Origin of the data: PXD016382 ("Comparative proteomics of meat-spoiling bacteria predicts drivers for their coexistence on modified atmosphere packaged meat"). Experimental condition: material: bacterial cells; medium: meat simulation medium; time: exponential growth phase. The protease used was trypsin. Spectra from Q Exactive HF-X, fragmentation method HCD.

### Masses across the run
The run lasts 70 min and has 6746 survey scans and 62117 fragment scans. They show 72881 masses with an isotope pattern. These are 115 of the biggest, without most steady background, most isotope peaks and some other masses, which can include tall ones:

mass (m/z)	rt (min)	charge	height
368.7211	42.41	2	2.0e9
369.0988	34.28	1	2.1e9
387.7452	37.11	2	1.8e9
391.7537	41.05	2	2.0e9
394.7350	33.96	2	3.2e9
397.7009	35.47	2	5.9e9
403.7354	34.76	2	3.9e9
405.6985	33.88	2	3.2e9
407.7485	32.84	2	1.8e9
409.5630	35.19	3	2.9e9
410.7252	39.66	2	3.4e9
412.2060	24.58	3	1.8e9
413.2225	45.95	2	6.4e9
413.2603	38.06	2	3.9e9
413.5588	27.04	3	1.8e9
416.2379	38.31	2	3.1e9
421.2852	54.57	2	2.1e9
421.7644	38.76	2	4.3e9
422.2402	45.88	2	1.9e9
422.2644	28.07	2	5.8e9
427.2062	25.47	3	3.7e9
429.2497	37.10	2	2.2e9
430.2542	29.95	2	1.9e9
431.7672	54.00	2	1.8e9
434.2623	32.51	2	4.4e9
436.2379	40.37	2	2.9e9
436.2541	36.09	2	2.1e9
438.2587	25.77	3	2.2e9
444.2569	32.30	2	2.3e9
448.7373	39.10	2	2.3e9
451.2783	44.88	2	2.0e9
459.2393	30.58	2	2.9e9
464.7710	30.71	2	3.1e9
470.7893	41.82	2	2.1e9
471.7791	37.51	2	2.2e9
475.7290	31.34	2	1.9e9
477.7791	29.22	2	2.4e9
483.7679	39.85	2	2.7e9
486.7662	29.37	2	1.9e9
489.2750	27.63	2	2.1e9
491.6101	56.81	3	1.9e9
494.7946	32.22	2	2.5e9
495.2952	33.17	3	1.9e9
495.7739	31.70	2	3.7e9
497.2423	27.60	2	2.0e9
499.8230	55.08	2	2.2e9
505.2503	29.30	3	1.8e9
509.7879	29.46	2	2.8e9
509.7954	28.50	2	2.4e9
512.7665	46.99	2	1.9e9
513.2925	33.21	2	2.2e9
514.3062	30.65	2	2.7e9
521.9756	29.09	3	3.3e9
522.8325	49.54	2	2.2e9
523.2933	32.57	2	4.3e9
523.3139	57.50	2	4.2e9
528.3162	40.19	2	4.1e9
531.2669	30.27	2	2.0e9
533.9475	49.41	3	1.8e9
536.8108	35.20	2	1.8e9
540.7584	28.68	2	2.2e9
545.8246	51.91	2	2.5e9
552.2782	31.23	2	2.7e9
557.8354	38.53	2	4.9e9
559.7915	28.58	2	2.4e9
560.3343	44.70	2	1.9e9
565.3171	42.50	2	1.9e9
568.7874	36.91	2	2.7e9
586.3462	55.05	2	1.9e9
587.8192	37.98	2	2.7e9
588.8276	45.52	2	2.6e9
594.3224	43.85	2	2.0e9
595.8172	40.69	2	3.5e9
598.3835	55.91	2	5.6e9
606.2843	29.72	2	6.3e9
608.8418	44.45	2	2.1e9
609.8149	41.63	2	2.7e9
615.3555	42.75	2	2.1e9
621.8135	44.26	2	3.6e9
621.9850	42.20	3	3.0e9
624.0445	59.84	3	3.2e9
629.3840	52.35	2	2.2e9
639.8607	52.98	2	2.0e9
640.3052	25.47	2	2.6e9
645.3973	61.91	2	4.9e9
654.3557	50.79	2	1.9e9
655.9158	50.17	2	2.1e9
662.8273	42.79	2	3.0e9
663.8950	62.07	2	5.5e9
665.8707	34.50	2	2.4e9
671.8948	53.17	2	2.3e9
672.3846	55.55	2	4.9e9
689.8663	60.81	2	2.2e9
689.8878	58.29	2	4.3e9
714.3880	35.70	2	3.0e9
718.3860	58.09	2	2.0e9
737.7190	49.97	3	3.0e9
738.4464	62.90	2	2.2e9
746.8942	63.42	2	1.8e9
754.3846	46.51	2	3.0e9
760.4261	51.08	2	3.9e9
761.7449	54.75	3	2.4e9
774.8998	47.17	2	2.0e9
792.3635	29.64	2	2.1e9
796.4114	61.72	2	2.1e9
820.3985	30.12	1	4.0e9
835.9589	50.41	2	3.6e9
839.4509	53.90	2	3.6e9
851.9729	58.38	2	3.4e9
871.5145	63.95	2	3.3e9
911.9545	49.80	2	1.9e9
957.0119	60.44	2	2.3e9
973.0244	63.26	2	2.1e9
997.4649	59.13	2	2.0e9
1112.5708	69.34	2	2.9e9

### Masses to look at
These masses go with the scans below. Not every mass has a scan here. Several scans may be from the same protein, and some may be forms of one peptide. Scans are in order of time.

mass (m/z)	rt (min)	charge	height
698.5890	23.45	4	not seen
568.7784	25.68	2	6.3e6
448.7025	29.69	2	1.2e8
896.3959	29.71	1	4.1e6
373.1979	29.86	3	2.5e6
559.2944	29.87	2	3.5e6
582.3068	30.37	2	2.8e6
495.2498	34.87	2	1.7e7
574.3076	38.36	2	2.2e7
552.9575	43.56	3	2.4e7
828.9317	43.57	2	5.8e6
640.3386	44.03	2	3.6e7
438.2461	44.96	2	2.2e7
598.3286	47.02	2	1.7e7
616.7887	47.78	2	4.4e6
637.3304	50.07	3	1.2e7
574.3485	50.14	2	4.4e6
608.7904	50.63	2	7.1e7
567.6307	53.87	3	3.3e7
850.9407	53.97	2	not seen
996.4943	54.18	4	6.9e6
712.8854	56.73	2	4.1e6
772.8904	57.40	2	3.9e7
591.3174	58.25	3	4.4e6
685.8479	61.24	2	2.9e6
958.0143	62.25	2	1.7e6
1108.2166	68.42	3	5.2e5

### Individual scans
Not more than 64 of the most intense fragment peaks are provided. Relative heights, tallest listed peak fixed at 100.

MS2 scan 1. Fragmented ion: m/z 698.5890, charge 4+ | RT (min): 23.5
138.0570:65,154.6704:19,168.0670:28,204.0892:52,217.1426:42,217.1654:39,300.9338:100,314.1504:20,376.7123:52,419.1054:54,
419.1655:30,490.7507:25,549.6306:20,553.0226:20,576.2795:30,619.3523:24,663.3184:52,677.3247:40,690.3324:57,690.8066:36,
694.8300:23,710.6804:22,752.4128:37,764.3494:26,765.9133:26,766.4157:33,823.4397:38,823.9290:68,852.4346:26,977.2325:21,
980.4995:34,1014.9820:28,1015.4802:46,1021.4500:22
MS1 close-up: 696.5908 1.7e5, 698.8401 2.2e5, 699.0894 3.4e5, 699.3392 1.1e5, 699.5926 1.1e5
Matches: no reliable match

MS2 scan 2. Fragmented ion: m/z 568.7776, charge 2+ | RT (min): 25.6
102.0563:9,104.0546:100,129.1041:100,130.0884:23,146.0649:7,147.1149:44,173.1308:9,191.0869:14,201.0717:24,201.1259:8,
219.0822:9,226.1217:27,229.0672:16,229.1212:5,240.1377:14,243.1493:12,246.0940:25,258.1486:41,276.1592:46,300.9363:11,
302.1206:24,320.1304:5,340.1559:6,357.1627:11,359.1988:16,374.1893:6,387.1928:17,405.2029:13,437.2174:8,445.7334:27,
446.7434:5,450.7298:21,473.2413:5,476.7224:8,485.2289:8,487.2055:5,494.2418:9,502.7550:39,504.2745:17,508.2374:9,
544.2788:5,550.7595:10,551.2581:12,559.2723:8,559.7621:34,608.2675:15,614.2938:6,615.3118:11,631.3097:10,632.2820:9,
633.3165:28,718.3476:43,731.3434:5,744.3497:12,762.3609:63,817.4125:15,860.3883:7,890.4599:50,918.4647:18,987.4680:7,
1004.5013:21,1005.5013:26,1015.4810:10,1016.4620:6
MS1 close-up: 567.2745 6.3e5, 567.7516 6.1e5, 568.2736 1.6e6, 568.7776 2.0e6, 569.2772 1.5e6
Matches:
  MSTVSSANPDK, 0.99
Fragment assignments: immonium M = 104.0546, y1-H2O = 129.1041, y1-NH3 = 130.0884, y1 = 147.1149, a2 = 191.0869, b2-H2O = 201.0717, b2 = 219.0822, b3-H2O = 302.1206, b3 = 320.1304, y3 = 359.1988, y9-H2O^2 = 450.7298, y4 = 473.2413, y10-H2O^2 = 494.2418, y5 = 544.2788, precursor-H2O^2 = 559.7621, y6-NH3 = 614.2938, y6 = 631.3097, y7 = 718.3476, y8 = 817.4125, y9 = 918.4647, y10-H2O = 987.4680, y10 = 1005.5013

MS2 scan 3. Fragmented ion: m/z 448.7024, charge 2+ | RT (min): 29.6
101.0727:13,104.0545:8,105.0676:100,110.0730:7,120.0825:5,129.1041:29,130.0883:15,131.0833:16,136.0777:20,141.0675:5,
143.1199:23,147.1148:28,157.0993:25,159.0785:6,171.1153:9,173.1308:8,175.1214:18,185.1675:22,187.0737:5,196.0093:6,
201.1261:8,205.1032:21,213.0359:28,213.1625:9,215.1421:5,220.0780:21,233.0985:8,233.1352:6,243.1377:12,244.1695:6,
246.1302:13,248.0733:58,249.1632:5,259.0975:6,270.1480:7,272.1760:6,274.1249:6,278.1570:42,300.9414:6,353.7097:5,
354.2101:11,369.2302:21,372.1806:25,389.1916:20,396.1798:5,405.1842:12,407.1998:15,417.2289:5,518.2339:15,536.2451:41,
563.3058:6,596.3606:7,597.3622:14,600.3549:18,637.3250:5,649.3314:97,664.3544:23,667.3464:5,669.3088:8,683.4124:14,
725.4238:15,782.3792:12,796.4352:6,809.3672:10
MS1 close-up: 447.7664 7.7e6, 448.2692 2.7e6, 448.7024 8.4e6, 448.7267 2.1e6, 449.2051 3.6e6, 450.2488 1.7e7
Matches:
  SC[Carbamidomethyl]IEEMK, 0.99
Fragment assignments: immonium M = 104.0545, y1-H2O = 129.1041, y1-NH3 = 130.0883, y1 = 147.1148, a2 = 220.0780, b2 = 248.0733, y2 = 278.1570, int. IEE = 372.1806, y3-H2O = 389.1916, y6-H2O^2 = 396.1798, y6^2 = 405.1842, y3 = 407.1998, y4-H2O = 518.2339, y4 = 536.2451, y5 = 649.3314, y6 = 809.3672

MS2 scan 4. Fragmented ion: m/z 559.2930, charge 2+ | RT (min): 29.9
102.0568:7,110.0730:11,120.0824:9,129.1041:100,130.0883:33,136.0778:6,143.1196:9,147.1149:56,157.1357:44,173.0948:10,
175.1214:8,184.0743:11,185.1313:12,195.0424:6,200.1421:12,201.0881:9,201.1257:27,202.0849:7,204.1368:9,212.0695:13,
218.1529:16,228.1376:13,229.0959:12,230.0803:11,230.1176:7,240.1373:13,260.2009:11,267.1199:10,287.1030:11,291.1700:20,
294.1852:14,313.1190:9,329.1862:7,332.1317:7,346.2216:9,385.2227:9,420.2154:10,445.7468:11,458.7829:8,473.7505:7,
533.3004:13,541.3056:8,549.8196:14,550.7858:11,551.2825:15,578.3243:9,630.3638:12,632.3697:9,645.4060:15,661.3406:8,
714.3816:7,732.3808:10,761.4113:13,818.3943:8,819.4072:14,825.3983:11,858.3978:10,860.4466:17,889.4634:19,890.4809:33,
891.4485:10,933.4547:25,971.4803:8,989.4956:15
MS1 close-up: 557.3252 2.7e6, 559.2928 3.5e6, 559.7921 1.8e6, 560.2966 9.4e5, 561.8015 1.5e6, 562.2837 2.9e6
Matches:
  KEAGDDELIK, 0.90
Fragment assignments: immonium E = 102.0568, y1-H2O = 129.1041, y1-NH3 = 130.0883, y1 = 147.1149, b2-H2O = 240.1373, y2 = 260.2009, b3 = 329.1862, precursor-NH3^2 = 550.7858, precursor-NH3^2 iso1 = 551.2825, y6-H2O = 714.3816, y6 = 732.3808, b8 = 858.3978, y8 = 860.4466, b9 = 971.4803, y9 = 989.4956

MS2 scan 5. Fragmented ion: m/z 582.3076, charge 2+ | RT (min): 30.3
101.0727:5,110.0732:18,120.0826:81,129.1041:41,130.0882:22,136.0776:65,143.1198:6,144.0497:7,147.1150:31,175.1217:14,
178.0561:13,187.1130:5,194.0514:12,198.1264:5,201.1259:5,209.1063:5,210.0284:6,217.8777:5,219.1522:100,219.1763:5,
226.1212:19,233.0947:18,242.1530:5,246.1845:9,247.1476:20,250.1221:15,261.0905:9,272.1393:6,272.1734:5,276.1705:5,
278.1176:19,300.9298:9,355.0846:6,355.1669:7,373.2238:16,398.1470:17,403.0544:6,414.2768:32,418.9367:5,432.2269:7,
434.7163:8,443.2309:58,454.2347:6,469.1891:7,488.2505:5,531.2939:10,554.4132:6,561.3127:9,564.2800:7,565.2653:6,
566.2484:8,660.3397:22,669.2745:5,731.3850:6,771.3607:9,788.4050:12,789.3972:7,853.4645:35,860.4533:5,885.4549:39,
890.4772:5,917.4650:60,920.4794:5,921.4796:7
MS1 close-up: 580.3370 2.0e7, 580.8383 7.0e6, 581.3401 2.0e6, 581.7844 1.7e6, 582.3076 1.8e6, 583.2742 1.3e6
Matches:
  FVGGNQM[Oxidation]PAVK, 0.99
Fragment assignments: immonium Q = 101.0727, immonium F = 120.0826, y1-H2O = 129.1041, y1-NH3 = 130.0882, y1 = 147.1150, a2 = 219.1522, y2 = 246.1845, b2 = 247.1476, y4 = 414.2768, y5 = 561.3127, y9-CH4SO = 853.4645, y9 = 917.4650
Further peaks fit a co-eluting peptide: YNPQEVEAGR [z=2] - y1 = 175.1217, b2 = 278.1176, y4 = 432.2269, y5 = 531.2939, y6 = 660.3397, y7 = 788.4050, y8 = 885.4549

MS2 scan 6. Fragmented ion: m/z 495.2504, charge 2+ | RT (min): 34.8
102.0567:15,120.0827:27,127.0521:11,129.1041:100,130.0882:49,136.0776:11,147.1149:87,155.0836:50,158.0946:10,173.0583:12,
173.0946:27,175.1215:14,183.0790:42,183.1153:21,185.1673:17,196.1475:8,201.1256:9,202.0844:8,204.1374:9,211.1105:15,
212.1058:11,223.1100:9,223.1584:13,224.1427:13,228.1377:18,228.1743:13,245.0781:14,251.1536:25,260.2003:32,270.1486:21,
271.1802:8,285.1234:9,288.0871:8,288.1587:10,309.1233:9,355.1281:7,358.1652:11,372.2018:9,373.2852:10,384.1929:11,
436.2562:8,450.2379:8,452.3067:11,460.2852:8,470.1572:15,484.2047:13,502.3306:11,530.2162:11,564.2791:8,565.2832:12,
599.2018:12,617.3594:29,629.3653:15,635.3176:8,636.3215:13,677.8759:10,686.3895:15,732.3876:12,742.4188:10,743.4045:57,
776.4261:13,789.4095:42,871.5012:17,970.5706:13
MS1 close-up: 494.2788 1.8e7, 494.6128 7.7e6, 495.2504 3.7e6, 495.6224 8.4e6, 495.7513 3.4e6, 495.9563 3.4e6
Relative to scan 4, this peptide measures about 128.09 Da lighter. Recurring here: scan 4's y1, y2 and y6.
Matches:
  EAGDDELIK, 0.99
Fragment assignments: a1 = 102.0567, y1-H2O = 129.1041, y1-NH3 = 130.0882, y1 = 147.1149, a2 = 173.0946, b2-H2O = 183.0790, y2 = 260.2003, int. GDD = 288.0871, b4-H2O = 355.1281, int. DEL = 358.1652, y3 = 373.2852, b5-H2O = 470.1572, y4 = 502.3306, b6-H2O = 599.2018, y5 = 617.3594, y6 = 732.3876, y7 = 789.4095

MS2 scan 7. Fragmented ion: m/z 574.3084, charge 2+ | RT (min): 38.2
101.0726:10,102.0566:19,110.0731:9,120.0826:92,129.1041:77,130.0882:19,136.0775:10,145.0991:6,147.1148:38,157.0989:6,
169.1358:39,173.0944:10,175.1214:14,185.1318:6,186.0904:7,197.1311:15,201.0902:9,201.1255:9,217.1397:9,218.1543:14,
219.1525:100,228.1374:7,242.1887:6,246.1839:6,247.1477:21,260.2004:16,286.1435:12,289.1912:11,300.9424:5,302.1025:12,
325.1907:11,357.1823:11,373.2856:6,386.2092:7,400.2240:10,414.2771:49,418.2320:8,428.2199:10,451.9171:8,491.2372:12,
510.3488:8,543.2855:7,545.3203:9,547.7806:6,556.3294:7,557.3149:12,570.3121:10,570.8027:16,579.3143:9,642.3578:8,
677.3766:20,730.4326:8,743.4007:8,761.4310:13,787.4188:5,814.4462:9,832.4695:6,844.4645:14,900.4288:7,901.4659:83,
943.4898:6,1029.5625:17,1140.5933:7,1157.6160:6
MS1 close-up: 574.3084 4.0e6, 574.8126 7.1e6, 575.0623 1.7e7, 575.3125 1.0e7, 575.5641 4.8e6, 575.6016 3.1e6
Relative to scan 5, this peptide measures about 16.00 Da lighter. Recurring here: that scan's b2, y1, y2 and y4. Moved by the same mass: scan 5's y5 to 545.3203, y9 to 901.4659.
Matches:
  FVGGNQMPAVK, 0.99
Fragment assignments: immonium Q = 101.0726, immonium F = 120.0826, y1-H2O = 129.1041, y1-NH3 = 130.0882, y1 = 147.1148, int. VG = 157.0989, a2 = 219.1525, y2 = 246.1839, b2 = 247.1477, y4 = 414.2771, y5 = 545.3203, y7 = 787.4188, y9 = 901.4659
Further peaks fit a co-eluting peptide: LKDGEVTAEPVQGQNGYHIIK [z=4] - b2 = 242.1887, y2 = 260.2004, y3 = 373.2856, y4 = 510.3488, b5 = 543.2855, b6 = 642.3578, y6 = 730.4326, b7 = 743.4007, b8 = 814.4462, b9 = 943.4898, y9 = 1029.5625, y10 = 1157.6160

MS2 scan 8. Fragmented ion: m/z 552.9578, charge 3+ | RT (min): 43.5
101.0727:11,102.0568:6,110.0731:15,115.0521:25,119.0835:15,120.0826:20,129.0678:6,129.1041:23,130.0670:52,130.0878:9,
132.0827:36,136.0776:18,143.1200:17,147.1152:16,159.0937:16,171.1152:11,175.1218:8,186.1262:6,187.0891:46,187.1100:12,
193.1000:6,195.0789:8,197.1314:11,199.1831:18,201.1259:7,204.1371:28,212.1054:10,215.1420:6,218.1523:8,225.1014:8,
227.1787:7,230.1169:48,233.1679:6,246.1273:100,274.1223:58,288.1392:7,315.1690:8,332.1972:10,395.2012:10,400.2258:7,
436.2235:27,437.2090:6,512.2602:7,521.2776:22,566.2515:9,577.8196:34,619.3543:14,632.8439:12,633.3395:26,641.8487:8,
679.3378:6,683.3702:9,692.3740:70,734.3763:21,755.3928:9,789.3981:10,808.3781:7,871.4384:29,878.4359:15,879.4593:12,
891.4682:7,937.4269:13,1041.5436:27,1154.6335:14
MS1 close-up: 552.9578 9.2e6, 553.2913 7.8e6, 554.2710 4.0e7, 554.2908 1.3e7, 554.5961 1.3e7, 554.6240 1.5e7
Matches:
  SWTQIGIHDSSLQGK, 0.99
Fragment assignments: immonium Q = 101.0727, immonium H = 110.0731, y1-H2O = 129.1041, y1-NH3 = 130.0878, int. IG-CO = 143.1200, y1 = 147.1152, immonium W = 159.0937, int. IG = 171.1152, y2-H2O = 186.1262, y2-NH3 = 187.1100, int. SL = 201.1259, y2 = 204.1371, int. TQ-H2O = 212.1054, int. TQ = 230.1169, a2 = 246.1273, b2 = 274.1223, int. WT = 288.1392, y3-NH3 = 315.1690, y3 = 332.1972, int. TQIG = 400.2258, y8^2 = 436.2235, y10^2 = 521.2776, y11^2 = 577.8196, y6 = 619.3543, y12-H2O^2 = 632.8439, y12-NH3^2 = 633.3395, y12^2 = 641.8487, y13-H2O^2 = 683.3702, y13^2 = 692.3740, y7 = 734.3763, y8 = 871.4384, y10 = 1041.5436, y11 = 1154.6335

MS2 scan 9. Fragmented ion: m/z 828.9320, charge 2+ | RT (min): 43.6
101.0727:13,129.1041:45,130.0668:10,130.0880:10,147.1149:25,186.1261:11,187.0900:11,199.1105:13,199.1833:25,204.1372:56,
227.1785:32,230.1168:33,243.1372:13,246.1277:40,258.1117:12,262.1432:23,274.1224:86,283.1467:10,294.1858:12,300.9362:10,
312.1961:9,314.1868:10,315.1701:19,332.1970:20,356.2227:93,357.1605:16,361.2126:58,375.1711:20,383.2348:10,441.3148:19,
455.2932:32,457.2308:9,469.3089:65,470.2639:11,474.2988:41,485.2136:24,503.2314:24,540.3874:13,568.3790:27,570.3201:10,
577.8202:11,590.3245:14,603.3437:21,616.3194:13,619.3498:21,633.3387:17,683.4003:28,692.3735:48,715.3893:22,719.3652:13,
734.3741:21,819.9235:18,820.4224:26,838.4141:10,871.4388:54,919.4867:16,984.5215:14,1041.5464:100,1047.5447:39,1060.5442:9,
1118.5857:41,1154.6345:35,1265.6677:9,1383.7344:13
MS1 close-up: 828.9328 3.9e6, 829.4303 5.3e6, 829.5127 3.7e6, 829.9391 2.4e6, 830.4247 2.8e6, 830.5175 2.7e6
The same neutral mass as scan 8, in a different charge state and at about the same time. Recurring here: that scan's y3, y6, y7, y8, y10, y11, y11^2 and y13^2.
Matches:
  SWTQIGIHDSSLQGK, 0.99
Fragment assignments: immonium Q = 101.0727, y1-H2O = 129.1041, y1-NH3 = 130.0880, y1 = 147.1149, y2-H2O = 186.1261, y2 = 204.1372, int. TQ = 230.1168, a2 = 246.1277, b2 = 274.1224, y3-H2O = 314.1868, y3-NH3 = 315.1701, y3 = 332.1970, b3-H2O = 357.1605, b3 = 375.1711, b4 = 503.2314, y11^2 = 577.8202, b5 = 616.3194, y6 = 619.3498, y12-NH3^2 = 633.3387, y13^2 = 692.3735, y7 = 734.3741, precursor-H2O^2 = 819.9235, precursor-NH3^2 = 820.4224, y8 = 871.4388, y9 = 984.5215, y10 = 1041.5464, y11 = 1154.6345, y12-NH3 = 1265.6677, y13 = 1383.7344

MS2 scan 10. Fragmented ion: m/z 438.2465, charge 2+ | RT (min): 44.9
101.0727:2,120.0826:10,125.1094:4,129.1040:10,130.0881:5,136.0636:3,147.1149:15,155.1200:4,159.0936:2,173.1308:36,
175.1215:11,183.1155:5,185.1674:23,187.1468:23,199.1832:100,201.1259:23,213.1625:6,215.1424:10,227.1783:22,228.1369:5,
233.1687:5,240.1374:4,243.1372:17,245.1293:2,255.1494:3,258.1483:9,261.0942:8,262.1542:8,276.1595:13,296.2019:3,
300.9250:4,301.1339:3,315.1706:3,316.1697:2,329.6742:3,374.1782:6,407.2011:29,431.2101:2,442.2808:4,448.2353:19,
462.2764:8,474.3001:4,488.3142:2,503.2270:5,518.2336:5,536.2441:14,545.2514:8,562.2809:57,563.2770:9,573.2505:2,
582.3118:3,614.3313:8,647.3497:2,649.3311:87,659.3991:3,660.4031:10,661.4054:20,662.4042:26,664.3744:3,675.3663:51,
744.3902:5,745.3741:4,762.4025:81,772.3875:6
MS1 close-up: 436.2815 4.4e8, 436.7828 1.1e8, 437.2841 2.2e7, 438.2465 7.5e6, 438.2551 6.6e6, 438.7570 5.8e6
Matches:
  LSINWSR, 0.99
Fragment assignments: immonium W = 159.0936, a2 = 173.1308, y1 = 175.1215, b2-H2O = 183.1155, b2 = 201.1259, y2-NH3 = 245.1293, y2 = 262.1542, b3-H2O = 296.2019, int. SIN = 315.1706, y5-NH3^2 = 329.6742, y3-NH3 = 431.2101, y3 = 448.2353, y4-NH3 = 545.2514, y4 = 562.2809, b5 = 614.3313, y5 = 675.3663, y6-H2O = 744.3902, y6-NH3 = 745.3741, y6 = 762.4025

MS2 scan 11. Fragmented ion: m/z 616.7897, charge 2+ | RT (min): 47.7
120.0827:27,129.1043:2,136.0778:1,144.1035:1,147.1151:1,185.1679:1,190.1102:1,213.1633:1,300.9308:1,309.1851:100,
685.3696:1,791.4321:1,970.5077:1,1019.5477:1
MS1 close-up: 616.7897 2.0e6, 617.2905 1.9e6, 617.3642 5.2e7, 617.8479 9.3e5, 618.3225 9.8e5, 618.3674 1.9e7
Matches:
  M[Oxidation]DGEVDLYFK, 0.60
  other, 0.40
Fragment assignments: immonium F = 120.0827, immonium Y = 136.0778, y1 = 147.1151

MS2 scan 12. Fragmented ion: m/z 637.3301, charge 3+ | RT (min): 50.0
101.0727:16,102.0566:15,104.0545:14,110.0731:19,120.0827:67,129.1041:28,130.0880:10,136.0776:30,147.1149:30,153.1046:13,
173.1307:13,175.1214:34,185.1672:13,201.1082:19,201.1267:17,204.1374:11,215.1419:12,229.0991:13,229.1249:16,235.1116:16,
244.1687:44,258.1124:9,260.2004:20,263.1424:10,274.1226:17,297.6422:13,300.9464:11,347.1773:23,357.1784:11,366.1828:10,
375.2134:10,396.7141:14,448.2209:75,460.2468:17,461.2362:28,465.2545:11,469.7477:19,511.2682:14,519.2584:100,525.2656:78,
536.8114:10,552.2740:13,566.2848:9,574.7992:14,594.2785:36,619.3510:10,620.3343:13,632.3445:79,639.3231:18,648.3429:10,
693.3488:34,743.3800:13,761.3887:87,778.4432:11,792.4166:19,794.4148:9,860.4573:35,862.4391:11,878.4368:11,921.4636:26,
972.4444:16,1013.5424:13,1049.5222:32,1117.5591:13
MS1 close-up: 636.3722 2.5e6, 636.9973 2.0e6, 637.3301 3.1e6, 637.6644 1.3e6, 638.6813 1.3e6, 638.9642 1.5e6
Matches:
  PMVEHVVEQVELAGTDR via the M+1 peak, 0.90
Fragment assignments: immonium Q = 101.0727, immonium E = 102.0566, immonium M = 104.0545, immonium H = 110.0731, y1 = 175.1214, a2 = 201.1082, int. EQ = 258.1124, b5^2 = 297.6422, b6^2 = 347.1773, int. VEQ = 357.1784, int. VEH = 366.1828, b7^2 = 396.7141, y4 = 448.2209, b8^2 = 461.2362, int. VEHV = 465.2545, y5 = 519.2584, b9^2 = 525.2656, b10-NH3^2 = 566.2848, b10^2 = 574.7992, b5 = 594.2785, y6 = 632.3445, b11^2 = 639.3231, b6 = 693.3488, y7-H2O = 743.3800, y7 = 761.3887, b7 = 792.4166, y8 = 860.4573, b8 = 921.4636, b9 = 1049.5222, y10 = 1117.5591

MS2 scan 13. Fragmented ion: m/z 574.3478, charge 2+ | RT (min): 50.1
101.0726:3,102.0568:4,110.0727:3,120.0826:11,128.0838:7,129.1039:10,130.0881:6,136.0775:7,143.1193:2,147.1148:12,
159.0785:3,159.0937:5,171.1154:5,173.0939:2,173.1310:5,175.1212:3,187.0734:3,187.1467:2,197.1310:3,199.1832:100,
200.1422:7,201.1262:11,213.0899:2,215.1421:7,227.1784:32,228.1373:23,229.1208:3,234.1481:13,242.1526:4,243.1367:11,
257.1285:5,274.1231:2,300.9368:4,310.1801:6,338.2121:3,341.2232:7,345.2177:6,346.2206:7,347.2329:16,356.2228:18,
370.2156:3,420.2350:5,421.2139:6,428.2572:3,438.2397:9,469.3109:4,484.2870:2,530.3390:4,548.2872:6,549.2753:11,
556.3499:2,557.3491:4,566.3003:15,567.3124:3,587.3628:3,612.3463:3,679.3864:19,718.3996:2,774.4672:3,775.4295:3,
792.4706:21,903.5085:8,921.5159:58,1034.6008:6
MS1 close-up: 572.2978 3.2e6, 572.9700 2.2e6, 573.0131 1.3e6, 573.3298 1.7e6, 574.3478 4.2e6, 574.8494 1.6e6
Matches:
  LIELIQQYK, 0.99
Fragment assignments: immonium Q = 101.0726, immonium E = 102.0568, y1-H2O = 129.1039, y1-NH3 = 130.0881, immonium Y = 136.0775, y1 = 147.1148, a2 = 199.1832, int. IE-CO = 215.1421, b2 = 227.1784, int. IQ = 242.1526, int. IE = 243.1367, int. QQ = 257.1285, y2 = 310.1801, b3-H2O = 338.2121, b3 = 356.2228, int. IQQ = 370.2156, y3-NH3 = 421.2139, y3 = 438.2397, b4 = 469.3109, y4-H2O = 548.2872, y4-NH3 = 549.2753, y4 = 566.3003, y5 = 679.3864, y6 = 792.4706, y7-H2O = 903.5085, y7 = 921.5159, y8 = 1034.6008

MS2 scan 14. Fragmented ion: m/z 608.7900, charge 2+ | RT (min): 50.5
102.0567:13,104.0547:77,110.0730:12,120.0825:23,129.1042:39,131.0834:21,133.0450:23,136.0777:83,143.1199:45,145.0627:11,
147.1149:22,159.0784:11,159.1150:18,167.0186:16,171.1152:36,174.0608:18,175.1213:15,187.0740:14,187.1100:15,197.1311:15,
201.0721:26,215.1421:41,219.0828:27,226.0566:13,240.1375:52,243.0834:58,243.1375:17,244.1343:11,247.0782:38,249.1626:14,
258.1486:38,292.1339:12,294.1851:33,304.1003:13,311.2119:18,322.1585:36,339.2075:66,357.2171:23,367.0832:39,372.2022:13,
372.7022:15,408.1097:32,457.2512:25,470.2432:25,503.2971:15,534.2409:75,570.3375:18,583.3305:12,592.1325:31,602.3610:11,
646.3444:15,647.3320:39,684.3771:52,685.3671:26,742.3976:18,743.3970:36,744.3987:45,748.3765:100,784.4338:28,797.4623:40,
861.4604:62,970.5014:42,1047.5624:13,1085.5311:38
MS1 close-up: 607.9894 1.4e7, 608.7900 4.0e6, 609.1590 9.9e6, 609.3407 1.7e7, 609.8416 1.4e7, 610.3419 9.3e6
Matches:
  MDGEVDLYFK, 0.99
Fragment assignments: immonium E = 102.0567, immonium M = 104.0547, immonium F = 120.0825, y1-H2O = 129.1042, immonium Y = 136.0777, y1 = 147.1149, a2 = 219.0828, b2 = 247.0782, y2 = 294.1851, b3 = 304.1003, y3 = 457.2512, y4 = 570.3375, y5 = 685.3671, y6 = 784.4338, y8 = 970.5014, y9 = 1085.5311
Further peaks fit a co-eluting peptide: GISVITLPDM[Oxidation]R [z=2] - b2 = 171.1152, y1 = 175.1213, b3 = 258.1486, y2 = 322.1585, b4 = 357.2171, y4 = 534.2409, y5 = 647.3320, y6 = 748.3765, y7 = 861.4604, y9 = 1047.5624

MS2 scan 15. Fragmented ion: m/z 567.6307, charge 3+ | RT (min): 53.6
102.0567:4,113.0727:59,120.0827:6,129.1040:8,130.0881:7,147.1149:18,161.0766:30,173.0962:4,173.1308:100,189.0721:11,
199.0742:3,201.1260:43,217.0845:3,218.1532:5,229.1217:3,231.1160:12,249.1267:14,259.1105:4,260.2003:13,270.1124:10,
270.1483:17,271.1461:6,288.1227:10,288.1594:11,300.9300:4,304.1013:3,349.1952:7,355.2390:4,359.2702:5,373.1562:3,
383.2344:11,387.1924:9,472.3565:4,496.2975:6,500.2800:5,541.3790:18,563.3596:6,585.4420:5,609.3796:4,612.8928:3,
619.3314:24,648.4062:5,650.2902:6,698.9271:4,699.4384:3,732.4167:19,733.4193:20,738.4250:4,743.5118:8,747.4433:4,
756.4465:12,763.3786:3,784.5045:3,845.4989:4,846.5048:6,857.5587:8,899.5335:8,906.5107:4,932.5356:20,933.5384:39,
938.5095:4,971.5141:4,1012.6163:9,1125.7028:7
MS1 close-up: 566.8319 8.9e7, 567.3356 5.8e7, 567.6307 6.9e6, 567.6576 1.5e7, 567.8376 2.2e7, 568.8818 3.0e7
Matches:
  RIPEIEAEIADMADK, 0.90
Fragment assignments: immonium E = 102.0567, y1-H2O = 129.1040, y1-NH3 = 130.0881, y1 = 147.1149, b4 = 496.2975, b5 = 609.3796, b11^2 = 619.3314, y6 = 650.2902, b6 = 738.4250, y7 = 763.3786, b8 = 938.5095
Further peaks fit a co-eluting peptide: GMDTAVLIDKDPLALK [z=3] - b2 = 189.0721, y2 = 260.2003, b3 = 304.1013, y5 = 541.3790, y7 = 784.5045, y8 = 899.5335, y9 = 1012.6163, y10 = 1125.7028

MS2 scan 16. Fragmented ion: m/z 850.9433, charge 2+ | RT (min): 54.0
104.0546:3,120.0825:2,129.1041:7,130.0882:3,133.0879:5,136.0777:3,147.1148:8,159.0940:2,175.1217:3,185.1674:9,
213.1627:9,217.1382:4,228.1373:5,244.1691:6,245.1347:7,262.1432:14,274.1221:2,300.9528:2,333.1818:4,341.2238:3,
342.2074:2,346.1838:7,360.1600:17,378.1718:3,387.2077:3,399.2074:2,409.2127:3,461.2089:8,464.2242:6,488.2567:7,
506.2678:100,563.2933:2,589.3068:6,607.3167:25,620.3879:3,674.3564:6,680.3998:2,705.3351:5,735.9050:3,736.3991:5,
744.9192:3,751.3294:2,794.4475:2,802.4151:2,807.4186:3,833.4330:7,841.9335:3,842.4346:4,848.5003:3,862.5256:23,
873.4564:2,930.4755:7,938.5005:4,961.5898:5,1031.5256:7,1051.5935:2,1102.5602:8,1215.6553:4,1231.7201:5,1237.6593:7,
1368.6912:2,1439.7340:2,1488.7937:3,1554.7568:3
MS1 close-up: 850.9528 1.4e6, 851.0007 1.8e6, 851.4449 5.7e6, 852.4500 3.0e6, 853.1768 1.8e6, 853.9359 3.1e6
Matches:
  RIPEIEAEIADMADK, 0.90
Fragment assignments: immonium M = 104.0546, y1-H2O = 129.1041, y1-NH3 = 130.0882, y1 = 147.1148, y2 = 262.1432, y3 = 333.1818, y4 = 464.2242, precursor-H2O^2 = 841.9335, precursor-NH3^2 = 842.4346, b8 = 938.5005, b9 = 1051.5935, b11 = 1237.6593, b12 = 1368.6912, b13 = 1439.7340, b14 = 1554.7568

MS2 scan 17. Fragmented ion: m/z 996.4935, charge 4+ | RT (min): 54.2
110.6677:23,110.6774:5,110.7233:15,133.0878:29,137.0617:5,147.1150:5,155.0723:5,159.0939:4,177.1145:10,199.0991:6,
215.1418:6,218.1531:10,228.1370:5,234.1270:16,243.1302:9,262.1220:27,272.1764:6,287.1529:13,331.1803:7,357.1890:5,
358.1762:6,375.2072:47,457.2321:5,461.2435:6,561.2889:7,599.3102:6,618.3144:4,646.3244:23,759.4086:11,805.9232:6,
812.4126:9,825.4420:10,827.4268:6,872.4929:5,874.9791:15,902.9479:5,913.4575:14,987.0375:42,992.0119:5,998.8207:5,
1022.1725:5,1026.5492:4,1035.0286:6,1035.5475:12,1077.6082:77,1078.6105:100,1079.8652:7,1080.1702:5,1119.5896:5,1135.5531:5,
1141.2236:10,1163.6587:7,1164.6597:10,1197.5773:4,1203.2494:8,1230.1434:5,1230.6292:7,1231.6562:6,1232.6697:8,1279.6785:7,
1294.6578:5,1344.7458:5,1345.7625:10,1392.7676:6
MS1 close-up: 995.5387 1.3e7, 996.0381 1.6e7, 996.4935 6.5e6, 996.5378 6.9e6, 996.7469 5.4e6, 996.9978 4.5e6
Matches:
  NFLWGGATAANQYEGGYLSGGKEPSTLDAITGGSHTTPR via the M+1 peak, 0.65
  NFLWGGATAAN[Deamidated]QYEGGYLSGGKEPSTLDAITGGSHTTPR, 0.15
  other, 0.20
A deamidated peptide is hard to tell from a heavier isotope of the unmodified one.
Fragment assignments, assuming the first: immonium W = 159.0939, a2 = 234.1270, b2 = 262.1220, y2 = 272.1764, b3-H2O = 357.1890, b3-NH3 = 358.1762, b3 = 375.2072, y9^2 = 457.2321, b4 = 561.2889, b5 = 618.3144, y16^2 = 805.9232, y8 = 812.4126, y9 = 913.4575, y30^3 = 1022.1725, y10 = 1026.5492, y21^2 = 1035.0286, y35^3 = 1141.2236, y36^3 = 1203.2494, y25^2 = 1230.1434, y26^2 = 1294.6578

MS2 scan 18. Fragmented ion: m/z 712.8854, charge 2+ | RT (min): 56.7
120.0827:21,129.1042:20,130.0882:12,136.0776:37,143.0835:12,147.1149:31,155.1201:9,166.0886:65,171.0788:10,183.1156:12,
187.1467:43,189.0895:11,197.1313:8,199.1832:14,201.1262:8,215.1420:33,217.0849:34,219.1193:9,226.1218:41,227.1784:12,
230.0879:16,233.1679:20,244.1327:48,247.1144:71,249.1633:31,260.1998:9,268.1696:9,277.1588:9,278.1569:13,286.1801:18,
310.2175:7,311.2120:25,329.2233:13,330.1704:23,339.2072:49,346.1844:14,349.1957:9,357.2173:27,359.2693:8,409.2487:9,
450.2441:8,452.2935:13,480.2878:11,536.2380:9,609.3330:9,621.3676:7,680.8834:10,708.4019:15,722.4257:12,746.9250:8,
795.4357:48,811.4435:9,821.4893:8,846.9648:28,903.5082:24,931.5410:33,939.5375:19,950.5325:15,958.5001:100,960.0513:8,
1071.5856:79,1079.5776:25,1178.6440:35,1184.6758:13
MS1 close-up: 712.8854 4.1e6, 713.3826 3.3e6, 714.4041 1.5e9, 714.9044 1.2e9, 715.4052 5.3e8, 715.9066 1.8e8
Matches:
  VM[Oxidation]VEEVLEAYVK, 0.90
Fragment assignments: y1-H2O = 129.1042, y1-NH3 = 130.0882, immonium Y = 136.0776, y1 = 147.1149, b2-CH4SO = 183.1156, a2 = 219.1193, b2 = 247.1144, b3 = 346.1844, y3 = 409.2487, y4 = 480.2878, y5 = 609.3330, precursor-CH4SO^2 = 680.8834, y7 = 821.4893, y8 = 950.5325, y9 = 1079.5776, y10 = 1178.6440

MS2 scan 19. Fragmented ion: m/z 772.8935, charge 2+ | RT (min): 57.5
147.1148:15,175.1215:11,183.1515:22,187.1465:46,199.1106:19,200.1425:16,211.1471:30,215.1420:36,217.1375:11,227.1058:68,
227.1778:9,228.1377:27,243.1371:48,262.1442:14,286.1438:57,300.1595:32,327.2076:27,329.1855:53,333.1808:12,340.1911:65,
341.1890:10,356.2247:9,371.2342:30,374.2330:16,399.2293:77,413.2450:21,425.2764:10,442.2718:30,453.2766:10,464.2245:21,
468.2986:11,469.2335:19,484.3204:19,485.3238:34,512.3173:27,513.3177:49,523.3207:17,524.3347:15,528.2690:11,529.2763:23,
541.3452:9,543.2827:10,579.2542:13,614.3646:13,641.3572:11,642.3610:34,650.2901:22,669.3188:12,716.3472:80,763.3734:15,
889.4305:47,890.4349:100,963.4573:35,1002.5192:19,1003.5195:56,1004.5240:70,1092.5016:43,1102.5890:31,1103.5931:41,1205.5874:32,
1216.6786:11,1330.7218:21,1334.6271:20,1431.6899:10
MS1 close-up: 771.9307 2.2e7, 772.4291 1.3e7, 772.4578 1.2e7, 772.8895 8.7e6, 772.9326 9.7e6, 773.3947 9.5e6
Compared with scan 15, the neutral mass is about 156.10 Da lighter. Recurring here: that scan's y1, y6 and y7. Moved by the same mass: scan 15's b4 to 340.1911 (b3 here), b5 to 453.2766 (b4 here).
Matches:
  IPEIEAEIADMADK, 0.99
Fragment assignments: y1 = 147.1148, a2 = 183.1515, b2 = 211.1471, y2 = 262.1442, int. IAD = 300.1595, y3 = 333.1808, b3 = 340.1911, b4 = 453.2766, y4 = 464.2245, int. PEIE = 469.2335, y5 = 579.2542, y6 = 650.2901, int. PEIEAE = 669.3188, y13^2 = 716.3472, y7 = 763.3734, y9 = 963.4573, y10 = 1092.5016, y11 = 1205.5874, y12 = 1334.6271, y13 = 1431.6899

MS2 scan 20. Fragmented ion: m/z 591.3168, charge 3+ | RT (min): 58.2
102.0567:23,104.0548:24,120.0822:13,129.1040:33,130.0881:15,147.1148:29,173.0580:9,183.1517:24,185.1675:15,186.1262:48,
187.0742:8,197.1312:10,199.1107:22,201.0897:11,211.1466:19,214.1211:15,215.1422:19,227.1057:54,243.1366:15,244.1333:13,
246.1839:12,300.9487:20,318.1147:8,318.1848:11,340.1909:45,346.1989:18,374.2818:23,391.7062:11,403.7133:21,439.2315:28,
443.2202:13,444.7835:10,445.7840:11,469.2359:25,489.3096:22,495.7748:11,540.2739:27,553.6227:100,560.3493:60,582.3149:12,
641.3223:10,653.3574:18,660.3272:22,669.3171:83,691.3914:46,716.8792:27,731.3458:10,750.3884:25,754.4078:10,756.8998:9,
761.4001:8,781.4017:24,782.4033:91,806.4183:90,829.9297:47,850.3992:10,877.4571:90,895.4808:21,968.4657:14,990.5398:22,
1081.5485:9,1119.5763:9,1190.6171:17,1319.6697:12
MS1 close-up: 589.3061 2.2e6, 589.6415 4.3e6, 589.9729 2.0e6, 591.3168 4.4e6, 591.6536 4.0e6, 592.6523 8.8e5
Relative to scan 19, this peptide measures about 227.16 Da heavier. Shared peaks include scan 19's b2, b3 and y1. Shifted by that mass: scan 19's y2 to 489.3096 (y4 here), y3 to 560.3493 (y5 here), y4 to 691.3914 (y6 here), y5 to 806.4183 (y7 here), y6 to 877.4571 (y8 here).
Matches:
  IPEIEAEIADMADKVK, 0.99
Fragment assignments: immonium E = 102.0567, immonium M = 104.0548, y1-H2O = 129.1040, y1-NH3 = 130.0881, y1 = 147.1148, a2 = 183.1517, int. AD = 187.0742, int. PE-CO = 199.1107, int. EA = 201.0897, b2 = 211.1466, int. EI-CO = 215.1422, int. PE = 227.1057, int. EI = 243.1366, int. DK = 244.1333, y2 = 246.1839, int. ADM = 318.1147, b3 = 340.1909, y6^2 = 346.1989, y3 = 374.2818, y7^2 = 403.7133, y8^2 = 439.2315, int. EIEA = 443.2202, int. PEIE = 469.2359, y4 = 489.3096, y9^2 = 495.7748, int. PEIEA = 540.2739, y15^3 = 553.6227, y5 = 560.3493, b5 = 582.3149, b6 = 653.3574, int. PEIEAE = 669.3171, y6 = 691.3914, y13^2 = 716.8792, a7 = 754.4078, y14^2 = 781.4017, b7 = 782.4033, y7 = 806.4183, y15^2 = 829.9297, y8 = 877.4571, b8 = 895.4808, y9 = 990.5398, b10 = 1081.5485, y10 = 1119.5763, y11 = 1190.6171, y12 = 1319.6697

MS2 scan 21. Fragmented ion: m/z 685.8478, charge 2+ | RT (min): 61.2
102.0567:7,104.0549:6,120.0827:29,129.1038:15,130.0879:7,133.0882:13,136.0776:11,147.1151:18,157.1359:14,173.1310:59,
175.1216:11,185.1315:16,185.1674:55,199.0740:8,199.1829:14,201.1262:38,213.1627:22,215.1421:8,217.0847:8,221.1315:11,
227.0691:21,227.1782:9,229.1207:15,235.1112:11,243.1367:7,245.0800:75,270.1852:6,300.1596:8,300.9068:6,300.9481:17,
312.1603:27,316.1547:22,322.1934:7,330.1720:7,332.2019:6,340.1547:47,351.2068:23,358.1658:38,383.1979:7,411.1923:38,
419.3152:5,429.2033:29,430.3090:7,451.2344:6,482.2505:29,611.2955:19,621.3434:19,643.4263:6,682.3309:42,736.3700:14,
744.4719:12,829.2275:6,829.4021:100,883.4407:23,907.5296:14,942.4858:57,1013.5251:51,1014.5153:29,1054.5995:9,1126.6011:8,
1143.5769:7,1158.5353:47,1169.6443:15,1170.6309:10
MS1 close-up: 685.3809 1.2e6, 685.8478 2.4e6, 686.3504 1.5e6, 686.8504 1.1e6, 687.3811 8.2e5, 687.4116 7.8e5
Matches:
  EDIALFAEMGFK, 0.99
Fragment assignments: a1 = 102.0567, immonium M = 104.0549, immonium F = 120.0827, y1-H2O = 129.1038, y1-NH3 = 130.0879, y1 = 147.1151, int. IA-CO = 157.1359, int. IA = 185.1315, int. DI-CO = 201.1262, a2 = 217.0847, b2-H2O = 227.0691, int. DI = 229.1207, b2 = 245.0800, int. DIA = 300.1596, a3 = 330.1720, int. ALF = 332.2019, b3-H2O = 340.1547, y3 = 351.2068, b3 = 358.1658, b4-H2O = 411.1923, b4 = 429.2033, y4 = 482.2505, y5 = 611.2955, y6 = 682.3309, y7 = 829.4021, y8 = 942.4858, y9 = 1013.5251, y10 = 1126.6011

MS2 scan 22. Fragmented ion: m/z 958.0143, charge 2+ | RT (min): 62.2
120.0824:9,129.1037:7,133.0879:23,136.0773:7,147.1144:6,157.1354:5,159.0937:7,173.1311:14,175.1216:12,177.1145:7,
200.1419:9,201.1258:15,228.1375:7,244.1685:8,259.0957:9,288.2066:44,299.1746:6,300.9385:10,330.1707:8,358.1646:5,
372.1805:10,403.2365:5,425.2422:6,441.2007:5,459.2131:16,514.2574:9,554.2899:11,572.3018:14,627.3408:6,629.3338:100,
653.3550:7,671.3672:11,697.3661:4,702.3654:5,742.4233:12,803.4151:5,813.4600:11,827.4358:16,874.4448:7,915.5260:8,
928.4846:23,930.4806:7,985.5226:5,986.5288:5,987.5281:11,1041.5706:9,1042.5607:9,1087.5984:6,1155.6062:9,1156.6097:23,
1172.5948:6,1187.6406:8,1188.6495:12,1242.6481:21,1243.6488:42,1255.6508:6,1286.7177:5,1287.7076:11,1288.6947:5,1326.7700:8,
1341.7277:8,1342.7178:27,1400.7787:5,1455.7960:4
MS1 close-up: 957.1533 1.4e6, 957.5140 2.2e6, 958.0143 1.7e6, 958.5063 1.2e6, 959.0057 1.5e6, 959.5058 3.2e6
Matches: no confident match

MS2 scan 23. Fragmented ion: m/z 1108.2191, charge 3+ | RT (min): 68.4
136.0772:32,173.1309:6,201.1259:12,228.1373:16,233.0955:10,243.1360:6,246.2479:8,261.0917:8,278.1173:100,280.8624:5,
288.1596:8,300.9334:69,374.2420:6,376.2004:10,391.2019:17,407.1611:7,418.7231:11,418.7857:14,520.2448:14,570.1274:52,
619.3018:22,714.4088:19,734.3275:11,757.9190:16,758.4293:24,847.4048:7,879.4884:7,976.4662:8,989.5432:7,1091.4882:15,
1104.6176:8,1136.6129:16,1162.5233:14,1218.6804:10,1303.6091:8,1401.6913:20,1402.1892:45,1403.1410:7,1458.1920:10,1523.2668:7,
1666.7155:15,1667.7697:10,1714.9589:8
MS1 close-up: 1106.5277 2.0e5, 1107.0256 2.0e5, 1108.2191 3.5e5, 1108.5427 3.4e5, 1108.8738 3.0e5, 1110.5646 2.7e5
Matches:
  YNIEPVVTINHFDIPMYLADELDGWSNR via the M+1 peak, 0.75
  YNIEPVVTIN[Deamidated]HFDIPMYLADELDGWSNR, 0.10
A deamidated peptide is hard to tell from a heavier isotope of the unmodified one.
Fragment assignments, assuming the first: immonium Y = 136.0772, b2-NH3 = 261.0917, b2 = 278.1173, y3 = 376.2004, b3 = 391.2019, b4 = 520.2448, y5 = 619.3018, y6 = 734.3275, y7 = 847.4048, y8 = 976.4662, y9 = 1091.4882, y10 = 1162.5233, y24^2 = 1401.6913, y24^2 iso1 = 1402.1892

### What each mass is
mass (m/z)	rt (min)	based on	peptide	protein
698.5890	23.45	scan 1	unassigned	-
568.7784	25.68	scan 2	MSTVSSANPDK	6-phospho-beta-glucosidase (A0A7Z8CZ20)
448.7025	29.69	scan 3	SC[Carbamidomethyl]IEEMK	phoU
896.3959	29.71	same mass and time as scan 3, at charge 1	SC[Carbamidomethyl]IEEMK	phoU
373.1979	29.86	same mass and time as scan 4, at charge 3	KEAGDDELIK	6-phospho-beta-glucosidase (A0A7Z8CZ20)
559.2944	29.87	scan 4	KEAGDDELIK	6-phospho-beta-glucosidase (A0A7Z8CZ20)
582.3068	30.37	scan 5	FVGGNQM[Oxidation]PAVK	6-phospho-beta-glucosidase (A0A7Z8CZ20)
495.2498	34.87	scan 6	EAGDDELIK	6-phospho-beta-glucosidase (A0A7Z8CZ20)
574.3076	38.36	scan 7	FVGGNQMPAVK	6-phospho-beta-glucosidase (A0A7Z8CZ20)
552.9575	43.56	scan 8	SWTQIGIHDSSLQGK	6-phospho-beta-glucosidase (A0A7Z8CZ20)
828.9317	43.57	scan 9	SWTQIGIHDSSLQGK	6-phospho-beta-glucosidase (A0A7Z8CZ20)
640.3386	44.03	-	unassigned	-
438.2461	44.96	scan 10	LSINWSR	6-phospho-beta-glucosidase (A0A7Z8CZ20)
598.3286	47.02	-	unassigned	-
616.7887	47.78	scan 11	M[Oxidation]DGEVDLYFK (uncertain)	phoU, if the peptide is right
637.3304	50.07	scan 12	PMVEHVVEQVELAGTDR via the M+1 peak	glmU
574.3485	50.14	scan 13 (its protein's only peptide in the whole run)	LIELIQQYK	Glycoside hydrolase family 73 protein (A0AAW8RAV2) (rests on one peptide)
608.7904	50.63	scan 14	MDGEVDLYFK	phoU
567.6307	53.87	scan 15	RIPEIEAEIADMADK	phoU
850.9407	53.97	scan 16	RIPEIEAEIADMADK	phoU
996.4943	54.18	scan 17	NFLWGGATAANQYEGGYLSGGKEPSTLDAITGGSHTTPR via the M+1 peak (uncertain)	6-phospho-beta-glucosidase (A0A7Z8CZ20)
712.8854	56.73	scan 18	VM[Oxidation]VEEVLEAYVK	phoU
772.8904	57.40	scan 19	IPEIEAEIADMADK	phoU
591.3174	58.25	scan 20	IPEIEAEIADMADKVK	phoU
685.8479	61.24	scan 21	EDIALFAEMGFK	6-phospho-beta-glucosidase (A0A7Z8CZ20)
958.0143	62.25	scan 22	unassigned	-
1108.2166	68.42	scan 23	YNIEPVVTINHFDIPMYLADELDGWSNR via the M+1 peak (uncertain)	6-phospho-beta-glucosidase (A0A7Z8CZ20)

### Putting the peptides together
- Scans 2, 4, 5, 6, 7, 8, 9, 10, 17, 21 and 23: 9 peptides of 6-phospho-beta-glucosidase (CKN69_08660, A0A7Z8CZ20). These scans cover residues 6-44, 92-103, 107-113, 140-167, 202-216, 301-310, 323-333 and 336-346 of its 488 residues.
- Scans 3, 14, 15, 16, 18, 19 and 20: 6 peptides of Phosphate-specific transport system accessory protein PhoU (phoU, A0A2R7ZYM6). These scans cover residues 112-140, 152-161 and 166-172 of its 222 residues. Scan 11 may belong here too.